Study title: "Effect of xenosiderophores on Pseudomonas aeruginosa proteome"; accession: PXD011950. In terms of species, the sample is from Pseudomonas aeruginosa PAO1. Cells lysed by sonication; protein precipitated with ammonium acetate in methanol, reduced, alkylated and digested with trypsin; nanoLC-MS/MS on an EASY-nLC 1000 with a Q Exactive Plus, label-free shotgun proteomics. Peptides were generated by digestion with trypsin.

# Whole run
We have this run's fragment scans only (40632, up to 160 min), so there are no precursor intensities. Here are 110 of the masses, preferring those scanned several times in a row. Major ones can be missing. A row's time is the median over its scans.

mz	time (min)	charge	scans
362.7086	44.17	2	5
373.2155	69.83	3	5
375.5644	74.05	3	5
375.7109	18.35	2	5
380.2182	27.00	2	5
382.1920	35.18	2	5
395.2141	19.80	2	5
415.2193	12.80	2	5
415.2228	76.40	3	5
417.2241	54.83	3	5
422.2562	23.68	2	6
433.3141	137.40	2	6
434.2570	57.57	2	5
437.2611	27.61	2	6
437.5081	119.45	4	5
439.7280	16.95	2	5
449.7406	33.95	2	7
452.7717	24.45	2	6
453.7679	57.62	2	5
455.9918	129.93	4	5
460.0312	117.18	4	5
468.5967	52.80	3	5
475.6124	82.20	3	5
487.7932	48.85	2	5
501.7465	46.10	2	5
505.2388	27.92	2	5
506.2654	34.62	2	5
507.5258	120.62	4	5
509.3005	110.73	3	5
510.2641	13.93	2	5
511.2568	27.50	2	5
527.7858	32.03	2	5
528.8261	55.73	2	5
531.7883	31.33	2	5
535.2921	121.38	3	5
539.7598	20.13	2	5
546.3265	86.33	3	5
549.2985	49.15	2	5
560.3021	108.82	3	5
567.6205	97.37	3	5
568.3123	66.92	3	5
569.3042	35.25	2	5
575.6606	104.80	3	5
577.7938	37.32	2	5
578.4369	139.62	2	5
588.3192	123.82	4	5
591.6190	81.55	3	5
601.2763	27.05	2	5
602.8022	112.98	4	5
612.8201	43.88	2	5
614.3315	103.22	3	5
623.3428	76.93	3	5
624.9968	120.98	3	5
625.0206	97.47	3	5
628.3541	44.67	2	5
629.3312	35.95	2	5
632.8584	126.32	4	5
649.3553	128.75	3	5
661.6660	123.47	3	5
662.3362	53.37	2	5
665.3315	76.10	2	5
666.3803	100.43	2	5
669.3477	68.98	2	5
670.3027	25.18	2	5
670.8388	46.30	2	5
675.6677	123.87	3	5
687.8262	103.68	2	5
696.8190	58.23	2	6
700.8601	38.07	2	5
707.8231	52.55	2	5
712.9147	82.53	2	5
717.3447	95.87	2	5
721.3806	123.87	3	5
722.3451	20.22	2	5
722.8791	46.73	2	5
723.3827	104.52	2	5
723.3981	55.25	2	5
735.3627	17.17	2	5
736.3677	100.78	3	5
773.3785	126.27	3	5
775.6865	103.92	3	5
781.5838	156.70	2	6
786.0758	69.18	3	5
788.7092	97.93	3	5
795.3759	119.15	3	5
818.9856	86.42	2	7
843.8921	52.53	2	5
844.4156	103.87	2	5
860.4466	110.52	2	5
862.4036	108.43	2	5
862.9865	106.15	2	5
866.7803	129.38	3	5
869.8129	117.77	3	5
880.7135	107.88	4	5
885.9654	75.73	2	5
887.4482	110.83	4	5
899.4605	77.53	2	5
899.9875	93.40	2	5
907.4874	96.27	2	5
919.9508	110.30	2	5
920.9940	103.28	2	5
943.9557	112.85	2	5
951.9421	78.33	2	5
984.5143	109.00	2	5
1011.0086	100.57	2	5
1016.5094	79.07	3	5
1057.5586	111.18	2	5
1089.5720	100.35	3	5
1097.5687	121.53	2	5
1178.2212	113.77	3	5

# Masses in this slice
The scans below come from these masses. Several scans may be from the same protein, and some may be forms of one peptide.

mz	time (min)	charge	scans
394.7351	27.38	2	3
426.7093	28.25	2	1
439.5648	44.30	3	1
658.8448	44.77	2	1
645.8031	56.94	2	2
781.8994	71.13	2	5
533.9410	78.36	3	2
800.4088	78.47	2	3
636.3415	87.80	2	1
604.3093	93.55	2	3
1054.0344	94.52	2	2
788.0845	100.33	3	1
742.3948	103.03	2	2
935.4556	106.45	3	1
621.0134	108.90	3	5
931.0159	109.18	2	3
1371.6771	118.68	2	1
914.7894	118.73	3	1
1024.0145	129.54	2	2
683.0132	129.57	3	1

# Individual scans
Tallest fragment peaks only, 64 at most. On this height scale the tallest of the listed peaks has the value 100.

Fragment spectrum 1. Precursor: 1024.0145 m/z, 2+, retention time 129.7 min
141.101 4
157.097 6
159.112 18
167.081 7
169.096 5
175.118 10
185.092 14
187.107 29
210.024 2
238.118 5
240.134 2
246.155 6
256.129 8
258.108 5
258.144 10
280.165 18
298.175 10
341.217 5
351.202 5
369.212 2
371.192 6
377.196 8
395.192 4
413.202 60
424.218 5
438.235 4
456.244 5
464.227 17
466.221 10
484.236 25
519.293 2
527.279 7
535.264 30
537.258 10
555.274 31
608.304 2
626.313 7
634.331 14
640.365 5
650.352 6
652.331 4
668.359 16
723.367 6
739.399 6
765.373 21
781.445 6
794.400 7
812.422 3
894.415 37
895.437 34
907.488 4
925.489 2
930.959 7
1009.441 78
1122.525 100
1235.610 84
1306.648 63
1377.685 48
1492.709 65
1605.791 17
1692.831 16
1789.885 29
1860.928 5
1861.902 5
What each peak is:
157.097 int. PS-CO
159.112 a2
167.081 int. PS-H2O
169.096 b2-H2O
175.118 y1
185.092 int. PS
187.107 b2
238.118 int. APS-H2O
240.134 b3-H2O
246.155 y2
256.129 int. APS
258.108 int. DAA
258.144 b3
280.165 int. PSL-H2O
298.175 int. PSL
369.212 int. APSL
371.192 int. LDAA
377.196 y3
413.202 int. PSLD
424.218 b5-H2O
464.227 y4
484.236 int. PSLDA
535.264 y5
555.274 int. PSLDAA
634.331 y6
652.331 b7-H2O
723.367 b8-H2O
765.373 y7
794.400 b9-H2O
894.415 y8
895.437 y17²⁺
907.488 b10-H2O
925.489 b10
930.959 y18²⁺
1009.441 y9
1122.525 y10
1235.610 y11
1306.648 y12
1377.685 y13
1492.709 y14
1605.791 y15
1692.831 y16
1789.885 y17
1860.928 y18
Putative peptide: SVAPSLDAALLDEMVASMAR
Match confidence: very strong
Source protein: Outer membrane protein assembly factor BamC (PA1011, Q9I4W2)

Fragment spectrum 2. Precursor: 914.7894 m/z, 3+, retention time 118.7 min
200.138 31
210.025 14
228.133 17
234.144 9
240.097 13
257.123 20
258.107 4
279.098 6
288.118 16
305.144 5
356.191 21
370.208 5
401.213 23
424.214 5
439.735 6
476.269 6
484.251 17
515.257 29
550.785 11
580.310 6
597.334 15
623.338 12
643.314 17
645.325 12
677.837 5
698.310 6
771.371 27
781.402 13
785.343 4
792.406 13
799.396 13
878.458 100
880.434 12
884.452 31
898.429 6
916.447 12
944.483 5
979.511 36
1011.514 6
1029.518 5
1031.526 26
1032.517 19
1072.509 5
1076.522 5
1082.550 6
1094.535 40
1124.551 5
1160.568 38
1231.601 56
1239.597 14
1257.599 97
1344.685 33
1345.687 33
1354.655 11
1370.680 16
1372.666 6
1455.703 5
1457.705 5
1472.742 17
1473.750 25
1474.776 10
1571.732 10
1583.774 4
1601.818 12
What each peak is:
234.144 y2
240.097 int. EQ-H2O
257.123 int. AAN
258.107 int. EQ
279.098 int. YD
288.118 b3
370.208 int. LAAN
439.735 y8²⁺
476.269 y4
623.338 y5
645.325 int. PGTFEL
698.310 b8-H2O
781.402 y7
785.343 b9-H2O
878.458 y8
898.429 b10-H2O
979.511 y9
1011.514 b11-H2O
1029.518 b11
1076.522 y10-H2O
1082.550 b12-H2O
1094.535 y10
1239.597 y11-H2O
1257.599 y11
1354.655 b15-H2O
1370.680 y12
1372.666 b15
1457.705 y13
Putative peptide: SAEQGGSVSLLAANSIYDTPGTFELSK
Match confidence: very strong
Source protein: Outer membrane protein assembly factor BamC (PA1011, Q9I4W2)
Likely also present: NIQQLAEFLQQNPER, charge 2, m/z 914.47; its peaks: b2 228.133, b3 356.191, y3 401.213, b4 484.251, y4 515.257, b5 597.334, y5 643.314, y6 771.371, y7 884.452, b8 944.483, y8 1031.526, y9 1160.568, y10 1231.601, y11 1344.685, y12 1472.742

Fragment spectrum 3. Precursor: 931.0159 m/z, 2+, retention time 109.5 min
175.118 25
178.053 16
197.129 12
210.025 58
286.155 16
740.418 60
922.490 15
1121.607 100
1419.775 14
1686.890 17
What each peak is:
175.118 y1
197.129 int. PV
286.155 b2
740.418 b6
922.490 precursor-NH3²⁺
1121.607 y10
1686.890 b15
Putative peptide: WVVAQRPPAEVWPVAR
Match confidence: strong
Source protein: Outer membrane protein assembly factor BamC (PA1011, Q9I4W2)

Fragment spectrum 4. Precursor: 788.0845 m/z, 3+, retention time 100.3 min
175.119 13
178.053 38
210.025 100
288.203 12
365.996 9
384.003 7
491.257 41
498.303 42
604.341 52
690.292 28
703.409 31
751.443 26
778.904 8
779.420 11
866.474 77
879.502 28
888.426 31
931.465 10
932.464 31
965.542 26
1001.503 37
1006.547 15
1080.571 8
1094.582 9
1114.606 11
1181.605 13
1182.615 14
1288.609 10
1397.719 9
What each peak is:
175.119 y1
491.257 y4
498.303 b4
604.341 y5
703.409 y6
751.443 b7
866.474 y7
879.502 b8
965.542 y8
1080.571 b10
1094.582 y9
Putative peptide: VRIEPGVQSNTSEVYVLSQTR
Match confidence: very strong
Source protein: Outer membrane protein assembly factor BamC (PA1011, Q9I4W2)

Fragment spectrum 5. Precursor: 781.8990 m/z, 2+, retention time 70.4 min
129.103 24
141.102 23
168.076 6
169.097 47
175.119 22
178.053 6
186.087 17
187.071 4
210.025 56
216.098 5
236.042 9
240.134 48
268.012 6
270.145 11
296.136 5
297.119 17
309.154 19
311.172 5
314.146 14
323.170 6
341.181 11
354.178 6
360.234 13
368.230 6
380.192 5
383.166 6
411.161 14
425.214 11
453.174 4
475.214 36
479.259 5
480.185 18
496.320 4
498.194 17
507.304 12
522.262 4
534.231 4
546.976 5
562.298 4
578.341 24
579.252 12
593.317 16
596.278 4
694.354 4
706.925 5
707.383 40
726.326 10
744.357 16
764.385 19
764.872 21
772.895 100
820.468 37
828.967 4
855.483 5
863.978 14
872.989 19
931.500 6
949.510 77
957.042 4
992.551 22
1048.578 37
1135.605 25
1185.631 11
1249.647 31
What each peak is: no ion series assigned
Putative peptide: none found

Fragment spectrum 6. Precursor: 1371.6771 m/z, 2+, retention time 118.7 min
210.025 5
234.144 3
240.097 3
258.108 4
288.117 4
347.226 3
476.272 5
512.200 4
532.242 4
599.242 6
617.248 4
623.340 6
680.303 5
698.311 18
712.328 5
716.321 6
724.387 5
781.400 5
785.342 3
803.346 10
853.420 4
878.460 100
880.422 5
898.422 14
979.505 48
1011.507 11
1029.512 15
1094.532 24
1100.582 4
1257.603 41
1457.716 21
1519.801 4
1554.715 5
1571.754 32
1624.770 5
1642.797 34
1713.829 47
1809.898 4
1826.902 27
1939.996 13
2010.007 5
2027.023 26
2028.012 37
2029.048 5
The same neutral mass as scan 2, in a different charge state and at about the same time. Shared peaks include scan 2's y4, y5, y7, y8, y9, y10, y11 and y13.
What each peak is:
234.144 y2
240.097 int. EQ-H2O
258.108 int. EQ
288.117 b3
347.226 y3
476.272 y4
512.200 b6-H2O
532.242 int. PGTFE
599.242 b7-H2O
617.248 b7
623.340 y5
698.311 b8-H2O
716.321 b8
724.387 y6
781.400 y7
785.342 b9-H2O
803.346 b9
878.460 y8
898.422 b10-H2O
979.505 y9
1011.507 b11-H2O
1029.512 b11
1094.532 y10
1257.603 y11
1457.716 y13
1554.715 y14-NH3
1571.754 y14
1624.770 y15-H2O
1642.797 y15
1713.829 y16
1809.898 y17-NH3
1826.902 y17
1939.996 y18
2010.007 y19-NH3
2027.023 y19
2028.012 y19 isotope
Putative peptide: SAEQGGSVSLLAANSIYDTPGTFELSK
Match confidence: very strong
Source protein: Outer membrane protein assembly factor BamC (PA1011, Q9I4W2)

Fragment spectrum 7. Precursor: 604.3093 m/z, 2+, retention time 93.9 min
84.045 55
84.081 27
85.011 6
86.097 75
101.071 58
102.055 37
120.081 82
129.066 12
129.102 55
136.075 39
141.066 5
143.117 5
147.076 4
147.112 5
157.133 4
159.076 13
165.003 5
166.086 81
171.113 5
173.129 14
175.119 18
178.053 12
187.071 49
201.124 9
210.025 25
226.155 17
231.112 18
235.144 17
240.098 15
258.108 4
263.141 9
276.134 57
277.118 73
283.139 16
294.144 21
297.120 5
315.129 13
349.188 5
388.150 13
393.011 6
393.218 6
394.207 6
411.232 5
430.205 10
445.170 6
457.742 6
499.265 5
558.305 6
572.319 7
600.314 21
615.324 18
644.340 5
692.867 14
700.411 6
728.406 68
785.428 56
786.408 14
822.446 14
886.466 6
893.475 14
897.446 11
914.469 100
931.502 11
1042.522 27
What each peak is:
84.045 imm. E-H2O
84.081 imm. K-NH3
86.097 imm. L/I
101.071 imm. Q
102.055 imm. E
120.081 imm. F
143.117 int. GL-CO
159.076 int. GE-CO
166.086 y1
171.113 int. GL
187.071 int. GE
226.155 b2
240.098 int. EQ-H2O
258.108 int. EQ
276.134 y2-H2O
277.118 y2-NH3
283.139 int. PGQ
294.144 y2
297.120 int. GEQ-H2O
315.129 int. GEQ
393.218 b8²⁺
394.207 b4-NH3
411.232 b4
430.205 int. PGQF
457.742 b9²⁺
558.305 b5
600.314 int. PGQFGL
615.324 b6
700.411 a7
728.406 b7
785.428 b8
897.446 b9-NH3
914.469 b9
1042.522 b10
Putative peptide: KPGQFGLGEQF
Match confidence: very strong
Source protein: Outer membrane protein assembly factor BamC (PA1011, Q9I4W2)

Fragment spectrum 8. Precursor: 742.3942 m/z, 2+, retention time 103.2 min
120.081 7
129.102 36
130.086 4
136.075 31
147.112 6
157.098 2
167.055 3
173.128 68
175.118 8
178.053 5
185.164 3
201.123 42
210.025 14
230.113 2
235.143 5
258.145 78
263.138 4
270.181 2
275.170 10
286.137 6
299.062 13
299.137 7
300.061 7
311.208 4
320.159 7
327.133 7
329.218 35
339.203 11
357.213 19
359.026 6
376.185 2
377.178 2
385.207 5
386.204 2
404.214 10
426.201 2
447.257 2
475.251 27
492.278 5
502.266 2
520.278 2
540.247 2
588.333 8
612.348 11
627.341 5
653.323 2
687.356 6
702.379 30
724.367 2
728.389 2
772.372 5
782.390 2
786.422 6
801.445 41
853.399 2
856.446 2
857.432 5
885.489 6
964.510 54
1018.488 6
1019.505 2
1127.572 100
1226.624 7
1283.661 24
What each peak is:
129.102 y1-H2O
130.086 y1-NH3
136.075 imm. Y
147.112 y1
157.098 int. GV
173.128 a2
201.123 b2
235.143 int. VY-CO
258.145 b3
263.138 int. VY
270.181 int. LGV
275.170 y3
299.137 int. YY-CO
320.159 int. GVY
327.133 int. YY
329.218 a4
339.203 b4-H2O
357.213 b4
377.178 int. YVN
386.204 y4-H2O
404.214 y4
426.201 int. VYY
475.251 y5
492.278 a5
502.266 b5-H2O
520.278 b5
540.247 int. YYVN
588.333 y6
702.379 y7
801.445 y8
964.510 y9
1127.572 y10
1283.661 y12
Putative peptide: SLGVYYVNIAEGAK
Match confidence: very strong
Source protein: Outer membrane protein assembly factor BamC (PA1011, Q9I4W2)

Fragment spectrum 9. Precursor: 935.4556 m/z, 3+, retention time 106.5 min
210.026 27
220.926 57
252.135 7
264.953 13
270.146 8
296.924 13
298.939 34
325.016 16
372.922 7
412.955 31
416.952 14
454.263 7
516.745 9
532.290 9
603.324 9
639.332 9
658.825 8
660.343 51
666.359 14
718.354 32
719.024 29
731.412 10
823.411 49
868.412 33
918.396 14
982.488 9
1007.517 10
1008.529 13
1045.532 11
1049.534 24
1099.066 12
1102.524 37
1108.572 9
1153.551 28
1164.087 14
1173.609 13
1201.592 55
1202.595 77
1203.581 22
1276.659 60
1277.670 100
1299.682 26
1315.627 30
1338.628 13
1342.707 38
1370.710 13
What each peak is:
666.359 y5
868.412 y7
1049.534 y19²⁺
1099.066 y20²⁺
1153.551 y10
1315.627 b24²⁺
1338.628 y12
Putative peptide: EGEYEVPRPQPLANAGDISDYSLQR
Match confidence: strong
Source protein: Outer membrane protein assembly factor BamC (PA1011, Q9I4W2)

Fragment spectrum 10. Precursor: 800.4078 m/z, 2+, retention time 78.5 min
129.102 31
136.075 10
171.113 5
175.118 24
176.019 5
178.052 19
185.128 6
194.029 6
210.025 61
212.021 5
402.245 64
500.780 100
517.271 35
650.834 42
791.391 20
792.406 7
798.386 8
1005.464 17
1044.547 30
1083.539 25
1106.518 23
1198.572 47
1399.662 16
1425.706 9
What each peak is:
175.118 y1
185.128 b2
402.245 y3
500.780 y8²⁺
517.271 y4
650.834 y11²⁺
791.391 precursor-H2O²⁺
1083.539 b10
1198.572 b11
1425.706 b13
Putative peptide: ALDNADIRVDDLNR
Match confidence: strong
Source protein: Outer membrane protein assembly factor BamC (PA1011, Q9I4W2)

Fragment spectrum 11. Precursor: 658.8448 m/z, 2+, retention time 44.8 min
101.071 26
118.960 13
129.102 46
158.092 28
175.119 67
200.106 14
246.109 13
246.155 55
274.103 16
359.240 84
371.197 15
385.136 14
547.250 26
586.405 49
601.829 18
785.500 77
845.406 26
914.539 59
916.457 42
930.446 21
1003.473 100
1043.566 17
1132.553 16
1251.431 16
What each peak is:
101.071 imm. Q
129.102 y1-H2O
246.109 a3
274.103 b3
385.136 b4-H2O
586.405 y5
785.500 y7
914.539 y8
1043.566 y9
Putative peptide: DGTEEQAALVRK
Match confidence: strong
Source protein: Octaprenyl diphosphate synthase (ispB, Q9HVL5)

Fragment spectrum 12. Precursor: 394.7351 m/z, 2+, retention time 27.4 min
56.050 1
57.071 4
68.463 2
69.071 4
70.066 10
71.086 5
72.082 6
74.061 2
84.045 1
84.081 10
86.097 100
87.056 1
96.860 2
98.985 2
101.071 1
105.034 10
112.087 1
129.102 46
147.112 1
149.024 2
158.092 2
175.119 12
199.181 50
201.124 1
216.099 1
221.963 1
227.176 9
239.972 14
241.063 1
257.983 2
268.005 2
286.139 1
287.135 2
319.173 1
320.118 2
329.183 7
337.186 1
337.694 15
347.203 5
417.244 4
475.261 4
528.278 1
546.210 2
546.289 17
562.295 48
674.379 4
What each peak is:
74.061 imm. T
84.045 imm. Q-NH3
86.097 imm. L/I
101.071 imm. Q
112.087 imm. R-NH3
158.092 y1-NH3
175.119 y1
199.181 a2
201.124 int. IS
216.099 int. SQ
227.176 b2
287.135 int. SQA
329.183 y6-H2O²⁺
347.203 y3
475.261 y4
562.295 y5
Putative peptide: IISQATR
Match confidence: strong
Source protein: Octaprenyl diphosphate synthase (ispB, Q9HVL5)

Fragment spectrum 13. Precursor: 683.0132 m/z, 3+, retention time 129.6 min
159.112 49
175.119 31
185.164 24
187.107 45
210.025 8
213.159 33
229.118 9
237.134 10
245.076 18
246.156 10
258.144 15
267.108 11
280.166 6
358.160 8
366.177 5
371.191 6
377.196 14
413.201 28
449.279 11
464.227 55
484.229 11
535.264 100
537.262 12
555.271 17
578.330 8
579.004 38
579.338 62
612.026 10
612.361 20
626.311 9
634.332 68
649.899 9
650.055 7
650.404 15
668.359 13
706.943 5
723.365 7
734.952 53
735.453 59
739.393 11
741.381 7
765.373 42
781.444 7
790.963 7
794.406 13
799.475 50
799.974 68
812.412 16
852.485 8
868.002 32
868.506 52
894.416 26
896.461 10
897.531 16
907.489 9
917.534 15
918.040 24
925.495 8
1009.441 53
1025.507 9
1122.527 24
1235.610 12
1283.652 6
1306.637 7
The same neutral mass as scan 1, at another charge and at about the same time. Recurring here: scan 1's y5, y6, y7, y8, y9, y10, y11 and y12.
What each peak is:
159.112 a2
175.119 y1
187.107 b2
229.118 int. LD
245.076 int. DE
246.156 y2
258.144 b3
358.160 int. LDE
371.191 int. LDAA
377.196 y3
413.201 int. PSLD
464.227 y4
535.264 y5
634.332 y6
723.365 b8-H2O
741.381 b8
765.373 y7
794.406 b9-H2O
812.412 b9
894.416 y8
907.489 b10-H2O
925.495 b10
1009.441 y9
1122.527 y10
1235.610 y11
1306.637 y12
Putative peptide: SVAPSLDAALLDEMVASMAR
Match confidence: very strong
Source protein: Outer membrane protein assembly factor BamC (PA1011, Q9I4W2)

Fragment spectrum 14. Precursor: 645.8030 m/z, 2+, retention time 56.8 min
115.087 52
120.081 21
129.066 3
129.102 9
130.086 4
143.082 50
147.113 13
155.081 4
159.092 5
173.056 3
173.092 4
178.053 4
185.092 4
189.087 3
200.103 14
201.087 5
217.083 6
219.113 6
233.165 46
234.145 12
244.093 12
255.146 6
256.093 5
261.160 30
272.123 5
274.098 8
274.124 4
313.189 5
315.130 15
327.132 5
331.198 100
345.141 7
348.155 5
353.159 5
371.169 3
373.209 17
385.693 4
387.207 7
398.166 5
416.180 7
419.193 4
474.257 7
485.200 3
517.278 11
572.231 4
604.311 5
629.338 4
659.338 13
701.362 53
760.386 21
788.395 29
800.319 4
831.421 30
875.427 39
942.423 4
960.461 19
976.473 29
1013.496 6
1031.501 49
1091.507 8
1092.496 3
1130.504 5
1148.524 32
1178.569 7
What each peak is:
115.087 a2
129.066 int. AG
129.102 y1-H2O
130.086 y1-NH3
143.082 b2
147.113 y1
159.092 imm. W
173.056 int. GD
185.092 int. SP
189.087 int. TS
200.103 b3
217.083 int. DT
234.145 y2
244.093 int. AGD
272.123 int. SSP
313.189 y3-H2O
315.130 b4
331.198 y3
345.141 int. AGDT
385.693 y7-H2O²⁺
398.166 b5-H2O
416.180 b5
485.200 b6-H2O
517.278 y4
572.231 b7-H2O
604.311 y5
701.362 y6
788.395 y7
875.427 y8
976.473 y9
1091.507 y10
1130.504 y11-H2O
1148.524 y11
Putative peptide: AAGDTSSPSWPSK
Match confidence: very strong
Source protein: Outer membrane protein assembly factor BamC (PA1011, Q9I4W2)
Likely also present: IFAEATGQTPEK, charge 2, m/z 646.33; its peaks: b2 261.160, y3 373.209, y4 474.257, y6 659.338, y7 760.386, y8 831.421, y9 960.461, y10 1031.501, y11 1178.569

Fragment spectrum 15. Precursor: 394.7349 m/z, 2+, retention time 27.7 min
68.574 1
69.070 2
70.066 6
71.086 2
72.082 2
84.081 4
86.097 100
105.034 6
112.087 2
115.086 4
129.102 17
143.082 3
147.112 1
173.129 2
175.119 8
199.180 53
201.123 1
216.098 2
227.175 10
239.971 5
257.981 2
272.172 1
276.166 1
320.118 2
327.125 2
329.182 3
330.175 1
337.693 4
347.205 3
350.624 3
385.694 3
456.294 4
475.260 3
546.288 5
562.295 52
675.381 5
Same precursor as scan 12 and at about the same time. The peaks in common include that scan's b2, y1, y3, y4 and y5.
What each peak is:
86.097 imm. L/I
112.087 imm. R-NH3
173.129 int. IS-CO
175.119 y1
199.180 a2
201.123 int. IS
216.098 int. SQ
227.175 b2
276.166 y2
329.182 y6-H2O²⁺
330.175 y3-NH3
347.205 y3
475.260 y4
562.295 y5
675.381 y6
Putative peptide: IISQATR
Match confidence: very strong
Source protein: Octaprenyl diphosphate synthase (ispB, Q9HVL5)

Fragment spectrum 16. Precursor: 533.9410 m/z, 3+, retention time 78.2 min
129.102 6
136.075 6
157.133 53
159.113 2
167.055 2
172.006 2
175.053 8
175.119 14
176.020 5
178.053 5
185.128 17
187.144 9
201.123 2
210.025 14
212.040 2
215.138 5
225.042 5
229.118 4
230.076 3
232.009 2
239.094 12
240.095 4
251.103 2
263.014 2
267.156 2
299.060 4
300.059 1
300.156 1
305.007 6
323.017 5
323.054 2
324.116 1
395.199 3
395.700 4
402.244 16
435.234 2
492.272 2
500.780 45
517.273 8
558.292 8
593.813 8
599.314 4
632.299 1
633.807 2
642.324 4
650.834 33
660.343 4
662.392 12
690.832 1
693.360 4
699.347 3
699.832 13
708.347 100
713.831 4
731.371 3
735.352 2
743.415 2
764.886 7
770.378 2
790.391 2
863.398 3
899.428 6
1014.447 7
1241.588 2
The same neutral mass as scan 10, at another charge and at about the same time. The peaks in common include scan 10's b2, y1, y3, y4, y8²⁺ and y11²⁺.
What each peak is:
157.133 a2
175.119 y1
185.128 b2
201.123 int. LD-CO
229.118 int. LD
230.076 int. DN
300.156 b3
402.244 y3
492.272 y8-NH3²⁺
500.780 y8²⁺
517.273 y4
558.292 y9²⁺
593.813 y10²⁺
632.299 y5
642.324 y11-NH3²⁺
650.834 y11²⁺
699.347 y12-H2O²⁺
699.832 y12-NH3²⁺
708.347 y12²⁺
731.371 y6
764.886 y13²⁺
Putative peptide: ALDNADIRVDDLNR
Match confidence: very strong
Source protein: Outer membrane protein assembly factor BamC (PA1011, Q9I4W2)

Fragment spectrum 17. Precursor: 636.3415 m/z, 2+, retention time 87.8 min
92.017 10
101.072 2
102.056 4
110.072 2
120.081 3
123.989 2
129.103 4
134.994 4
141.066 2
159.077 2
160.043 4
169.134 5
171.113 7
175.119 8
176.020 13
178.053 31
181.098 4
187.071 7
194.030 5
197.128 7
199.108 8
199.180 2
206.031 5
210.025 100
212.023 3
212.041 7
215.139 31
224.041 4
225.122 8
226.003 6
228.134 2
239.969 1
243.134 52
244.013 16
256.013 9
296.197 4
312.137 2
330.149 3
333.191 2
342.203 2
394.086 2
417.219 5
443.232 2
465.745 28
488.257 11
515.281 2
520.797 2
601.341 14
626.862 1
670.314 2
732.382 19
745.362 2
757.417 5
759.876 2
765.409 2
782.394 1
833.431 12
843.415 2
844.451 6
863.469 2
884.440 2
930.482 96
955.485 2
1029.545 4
What each peak is:
101.072 imm. Q
102.056 a1
169.134 int. VP-CO
171.113 int. PT-CO
175.119 y1
181.098 int. PT-H2O
197.128 int. VP
199.108 int. PT
215.139 a2
225.122 b2-H2O
243.134 b2
312.137 int. PTM-H2O
330.149 int. PTM
342.203 b3
417.219 y3
443.232 int. PTML
465.745 y8²⁺
488.257 y4
515.281 y9²⁺
601.341 y5
732.382 y6
833.431 y7
930.482 y8
1029.545 y9
Putative peptide: ELVPTMLANQR
Match confidence: very strong
Source protein: YicC family protein (PA5335, Q9HTM3)

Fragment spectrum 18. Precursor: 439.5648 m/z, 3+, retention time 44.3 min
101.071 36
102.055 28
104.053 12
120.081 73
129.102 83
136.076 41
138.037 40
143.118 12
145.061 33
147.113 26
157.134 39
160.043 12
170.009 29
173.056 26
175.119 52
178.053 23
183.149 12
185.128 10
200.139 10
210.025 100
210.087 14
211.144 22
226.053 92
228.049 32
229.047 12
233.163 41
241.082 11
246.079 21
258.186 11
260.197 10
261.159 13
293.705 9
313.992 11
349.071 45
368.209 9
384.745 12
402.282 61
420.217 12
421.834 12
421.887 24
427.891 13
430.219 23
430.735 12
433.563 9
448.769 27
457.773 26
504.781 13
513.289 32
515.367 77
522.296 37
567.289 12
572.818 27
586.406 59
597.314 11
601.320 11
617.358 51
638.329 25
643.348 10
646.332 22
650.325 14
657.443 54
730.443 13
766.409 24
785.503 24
What each peak is:
101.071 imm. Q
102.055 imm. E
129.102 y1-H2O
145.061 a2
147.113 y1
173.056 b2
258.186 y4²⁺
293.705 y5²⁺
384.745 y7-NH3²⁺
402.282 y3
433.563 precursor-H2O³⁺
448.769 y8-H2O²⁺
457.773 y8²⁺
513.289 y9-H2O²⁺
515.367 y4
522.296 y9²⁺
572.818 y10²⁺
586.406 y5
657.443 y6
785.503 y7
Putative peptide: DGTEEQAALVRK
Match confidence: very strong
Source protein: Octaprenyl diphosphate synthase (ispB, Q9HVL5)

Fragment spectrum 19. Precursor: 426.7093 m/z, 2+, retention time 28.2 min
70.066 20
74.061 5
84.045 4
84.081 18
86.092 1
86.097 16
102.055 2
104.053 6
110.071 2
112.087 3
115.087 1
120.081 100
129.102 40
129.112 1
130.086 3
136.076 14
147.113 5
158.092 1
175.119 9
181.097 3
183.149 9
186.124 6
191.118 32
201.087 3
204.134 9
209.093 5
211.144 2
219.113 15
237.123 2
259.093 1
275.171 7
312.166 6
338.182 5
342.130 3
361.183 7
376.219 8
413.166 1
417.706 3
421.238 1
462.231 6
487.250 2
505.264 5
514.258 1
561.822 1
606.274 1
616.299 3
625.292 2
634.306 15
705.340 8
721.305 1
What each peak is:
74.061 imm. T
84.045 imm. E-H2O
84.081 imm. K-NH3
102.055 imm. E
120.081 imm. F
129.102 y1-H2O
130.086 y1-NH3
147.113 y1
186.124 y2-H2O
191.118 a2
201.087 int. AE
204.134 y2
219.113 b2
259.093 int. EE
275.171 y3
376.219 y4
417.706 precursor-H2O²⁺
487.250 y5-H2O
505.264 y5
616.299 y6-H2O
634.306 y6
705.340 y7
Putative peptide: FAEETAGK
Match confidence: very strong
Source protein: YicC family protein (PA5335, Q9HTM3)

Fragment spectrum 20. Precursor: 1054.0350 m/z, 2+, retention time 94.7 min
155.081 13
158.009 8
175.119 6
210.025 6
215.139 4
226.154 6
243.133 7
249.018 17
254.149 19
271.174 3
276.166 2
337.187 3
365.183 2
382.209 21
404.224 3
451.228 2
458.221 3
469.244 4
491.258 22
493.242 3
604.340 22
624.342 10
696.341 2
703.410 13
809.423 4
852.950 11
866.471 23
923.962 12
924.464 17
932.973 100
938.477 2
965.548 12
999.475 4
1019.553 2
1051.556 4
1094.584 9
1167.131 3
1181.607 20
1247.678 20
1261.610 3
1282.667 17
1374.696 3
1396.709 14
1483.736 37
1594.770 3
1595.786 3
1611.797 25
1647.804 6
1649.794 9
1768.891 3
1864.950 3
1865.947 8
Compared with scan 4, the neutral mass is about 255.18 Da lighter. Recurring here: that scan's y1, y4, y5, y6, y7, y8 and y9. Moved by the same mass: that scan's b4 to 243.133 (b2 here).
What each peak is:
155.081 int. PG
175.119 y1
215.139 a2
243.133 b2
254.149 int. PGV
276.166 y2
382.209 int. PGVQ
404.224 y3
491.258 y4
604.340 y5
624.342 b6
703.410 y6
866.471 y7
923.962 y17-H2O²⁺
924.464 y17-NH3²⁺
932.973 y17²⁺
965.548 y8
1094.584 y9
1181.607 y10
1282.667 y11
1396.709 y12
1483.736 y13
1594.770 y14-NH3
1595.786 y14-NH3 isotope
1611.797 y14
1864.950 y17
Putative peptide: IEPGVQSNTSEVYVLSQTR
Match confidence: very strong
Source protein: Outer membrane protein assembly factor BamC (PA1011, Q9I4W2)

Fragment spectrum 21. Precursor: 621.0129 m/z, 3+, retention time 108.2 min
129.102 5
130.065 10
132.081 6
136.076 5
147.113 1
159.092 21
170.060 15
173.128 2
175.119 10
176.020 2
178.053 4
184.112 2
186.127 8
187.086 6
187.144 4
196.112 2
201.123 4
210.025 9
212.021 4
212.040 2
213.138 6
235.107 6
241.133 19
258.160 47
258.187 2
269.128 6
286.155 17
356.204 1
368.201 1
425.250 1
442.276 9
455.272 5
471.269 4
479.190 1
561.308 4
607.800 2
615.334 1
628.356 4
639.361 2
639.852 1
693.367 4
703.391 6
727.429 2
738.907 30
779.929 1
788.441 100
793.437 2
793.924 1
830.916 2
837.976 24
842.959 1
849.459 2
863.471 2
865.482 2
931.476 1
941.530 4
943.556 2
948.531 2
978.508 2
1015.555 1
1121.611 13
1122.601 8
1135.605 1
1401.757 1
Same neutral mass as scan 3, at another charge. Shared peaks include scan 3's b2, y1 and y10.
What each peak is:
159.092 imm. W
175.119 y1
258.160 a2
286.155 b2
356.204 int. AQR
425.250 y4-NH3
442.276 y4
455.272 int. VAQR
561.308 y10²⁺
615.334 precursor-NH3³⁺
628.356 y5
639.361 y11²⁺
703.391 y12²⁺
727.429 y6
738.907 y13²⁺
779.929 y14-NH3²⁺
788.441 y14²⁺
837.976 y15²⁺
1121.611 y10
Putative peptide: WVVAQRPPAEVWPVAR
Match confidence: very strong
Source protein: Outer membrane protein assembly factor BamC (PA1011, Q9I4W2)

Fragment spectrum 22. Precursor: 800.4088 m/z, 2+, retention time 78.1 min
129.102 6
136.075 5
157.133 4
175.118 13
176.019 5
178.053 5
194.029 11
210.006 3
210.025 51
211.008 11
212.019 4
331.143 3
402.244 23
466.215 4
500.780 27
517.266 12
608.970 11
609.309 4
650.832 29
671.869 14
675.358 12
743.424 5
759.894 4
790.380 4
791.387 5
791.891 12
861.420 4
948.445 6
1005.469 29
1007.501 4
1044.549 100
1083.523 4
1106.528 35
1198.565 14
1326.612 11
The same neutral mass as scan 16, at another charge and at about the same time. Recurring here: that scan's y1, y3, y4, y8²⁺ and y11²⁺.
What each peak is:
157.133 a2
175.118 y1
402.244 y3
500.780 y8²⁺
517.266 y4
650.832 y11²⁺
791.891 precursor-NH3²⁺
1198.565 b11
Putative peptide: ALDNADIRVDDLNR
Match confidence: strong
Source protein: Outer membrane protein assembly factor BamC (PA1011, Q9I4W2)
Likely also present: AAMGYTGSADIQQMR, charge 2, m/z 800.37; its peaks: b4 331.143, y5 675.358, y6 790.380, y7 861.420, y9 1005.469, y10 1106.528, y12 1326.612

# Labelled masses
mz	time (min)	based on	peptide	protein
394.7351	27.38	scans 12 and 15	IISQATR	ispB
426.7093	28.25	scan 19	FAEETAGK	YicC family protein (Q9HTM3)
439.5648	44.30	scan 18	DGTEEQAALVRK	ispB
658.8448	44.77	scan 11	DGTEEQAALVRK	ispB
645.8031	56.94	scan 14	AAGDTSSPSWPSK	Outer membrane protein assembly factor BamC (Q9I4W2)
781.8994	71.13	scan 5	no label	-
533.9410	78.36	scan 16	ALDNADIRVDDLNR	Outer membrane protein assembly factor BamC (Q9I4W2)
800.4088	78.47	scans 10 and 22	ALDNADIRVDDLNR	Outer membrane protein assembly factor BamC (Q9I4W2)
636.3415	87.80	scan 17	ELVPTMLANQR	YicC family protein (Q9HTM3)
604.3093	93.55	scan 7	KPGQFGLGEQF	Outer membrane protein assembly factor BamC (Q9I4W2)
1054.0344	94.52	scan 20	IEPGVQSNTSEVYVLSQTR	Outer membrane protein assembly factor BamC (Q9I4W2)
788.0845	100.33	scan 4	VRIEPGVQSNTSEVYVLSQTR	Outer membrane protein assembly factor BamC (Q9I4W2)
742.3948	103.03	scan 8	SLGVYYVNIAEGAK	Outer membrane protein assembly factor BamC (Q9I4W2)
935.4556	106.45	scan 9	EGEYEVPRPQPLANAGDISDYSLQR	Outer membrane protein assembly factor BamC (Q9I4W2)
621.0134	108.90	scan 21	WVVAQRPPAEVWPVAR	Outer membrane protein assembly factor BamC (Q9I4W2)
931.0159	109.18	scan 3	WVVAQRPPAEVWPVAR	Outer membrane protein assembly factor BamC (Q9I4W2)
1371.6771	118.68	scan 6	SAEQGGSVSLLAANSIYDTPGTFELSK	Outer membrane protein assembly factor BamC (Q9I4W2)
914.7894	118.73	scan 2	SAEQGGSVSLLAANSIYDTPGTFELSK	Outer membrane protein assembly factor BamC (Q9I4W2)
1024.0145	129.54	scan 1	SVAPSLDAALLDEMVASMAR	Outer membrane protein assembly factor BamC (Q9I4W2)
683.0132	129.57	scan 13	SVAPSLDAALLDEMVASMAR	Outer membrane protein assembly factor BamC (Q9I4W2)

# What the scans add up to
- Scans 1, 2, 3, 4, 6, 7, 8, 9, 10, 13, 14, 16, 20, 21 and 22: 10 peptides of Outer membrane protein assembly factor BamC (PA1011, Q9I4W2). These scans cover residues 74-98, 104-119, 174-254, 278-305 and 386-396 of its 396 residues.
- Scans 11, 12, 15 and 18: 2 peptides of Octaprenyl diphosphate synthase (ispB, Q9HVL5). These scans cover residues 134-140 and 246-257 of its 322 residues.
- Scans 17 and 19: 2 peptides of YicC family protein (PA5335, Q9HTM3). These scans cover residues 68-75 and 172-182 of its 287 residues.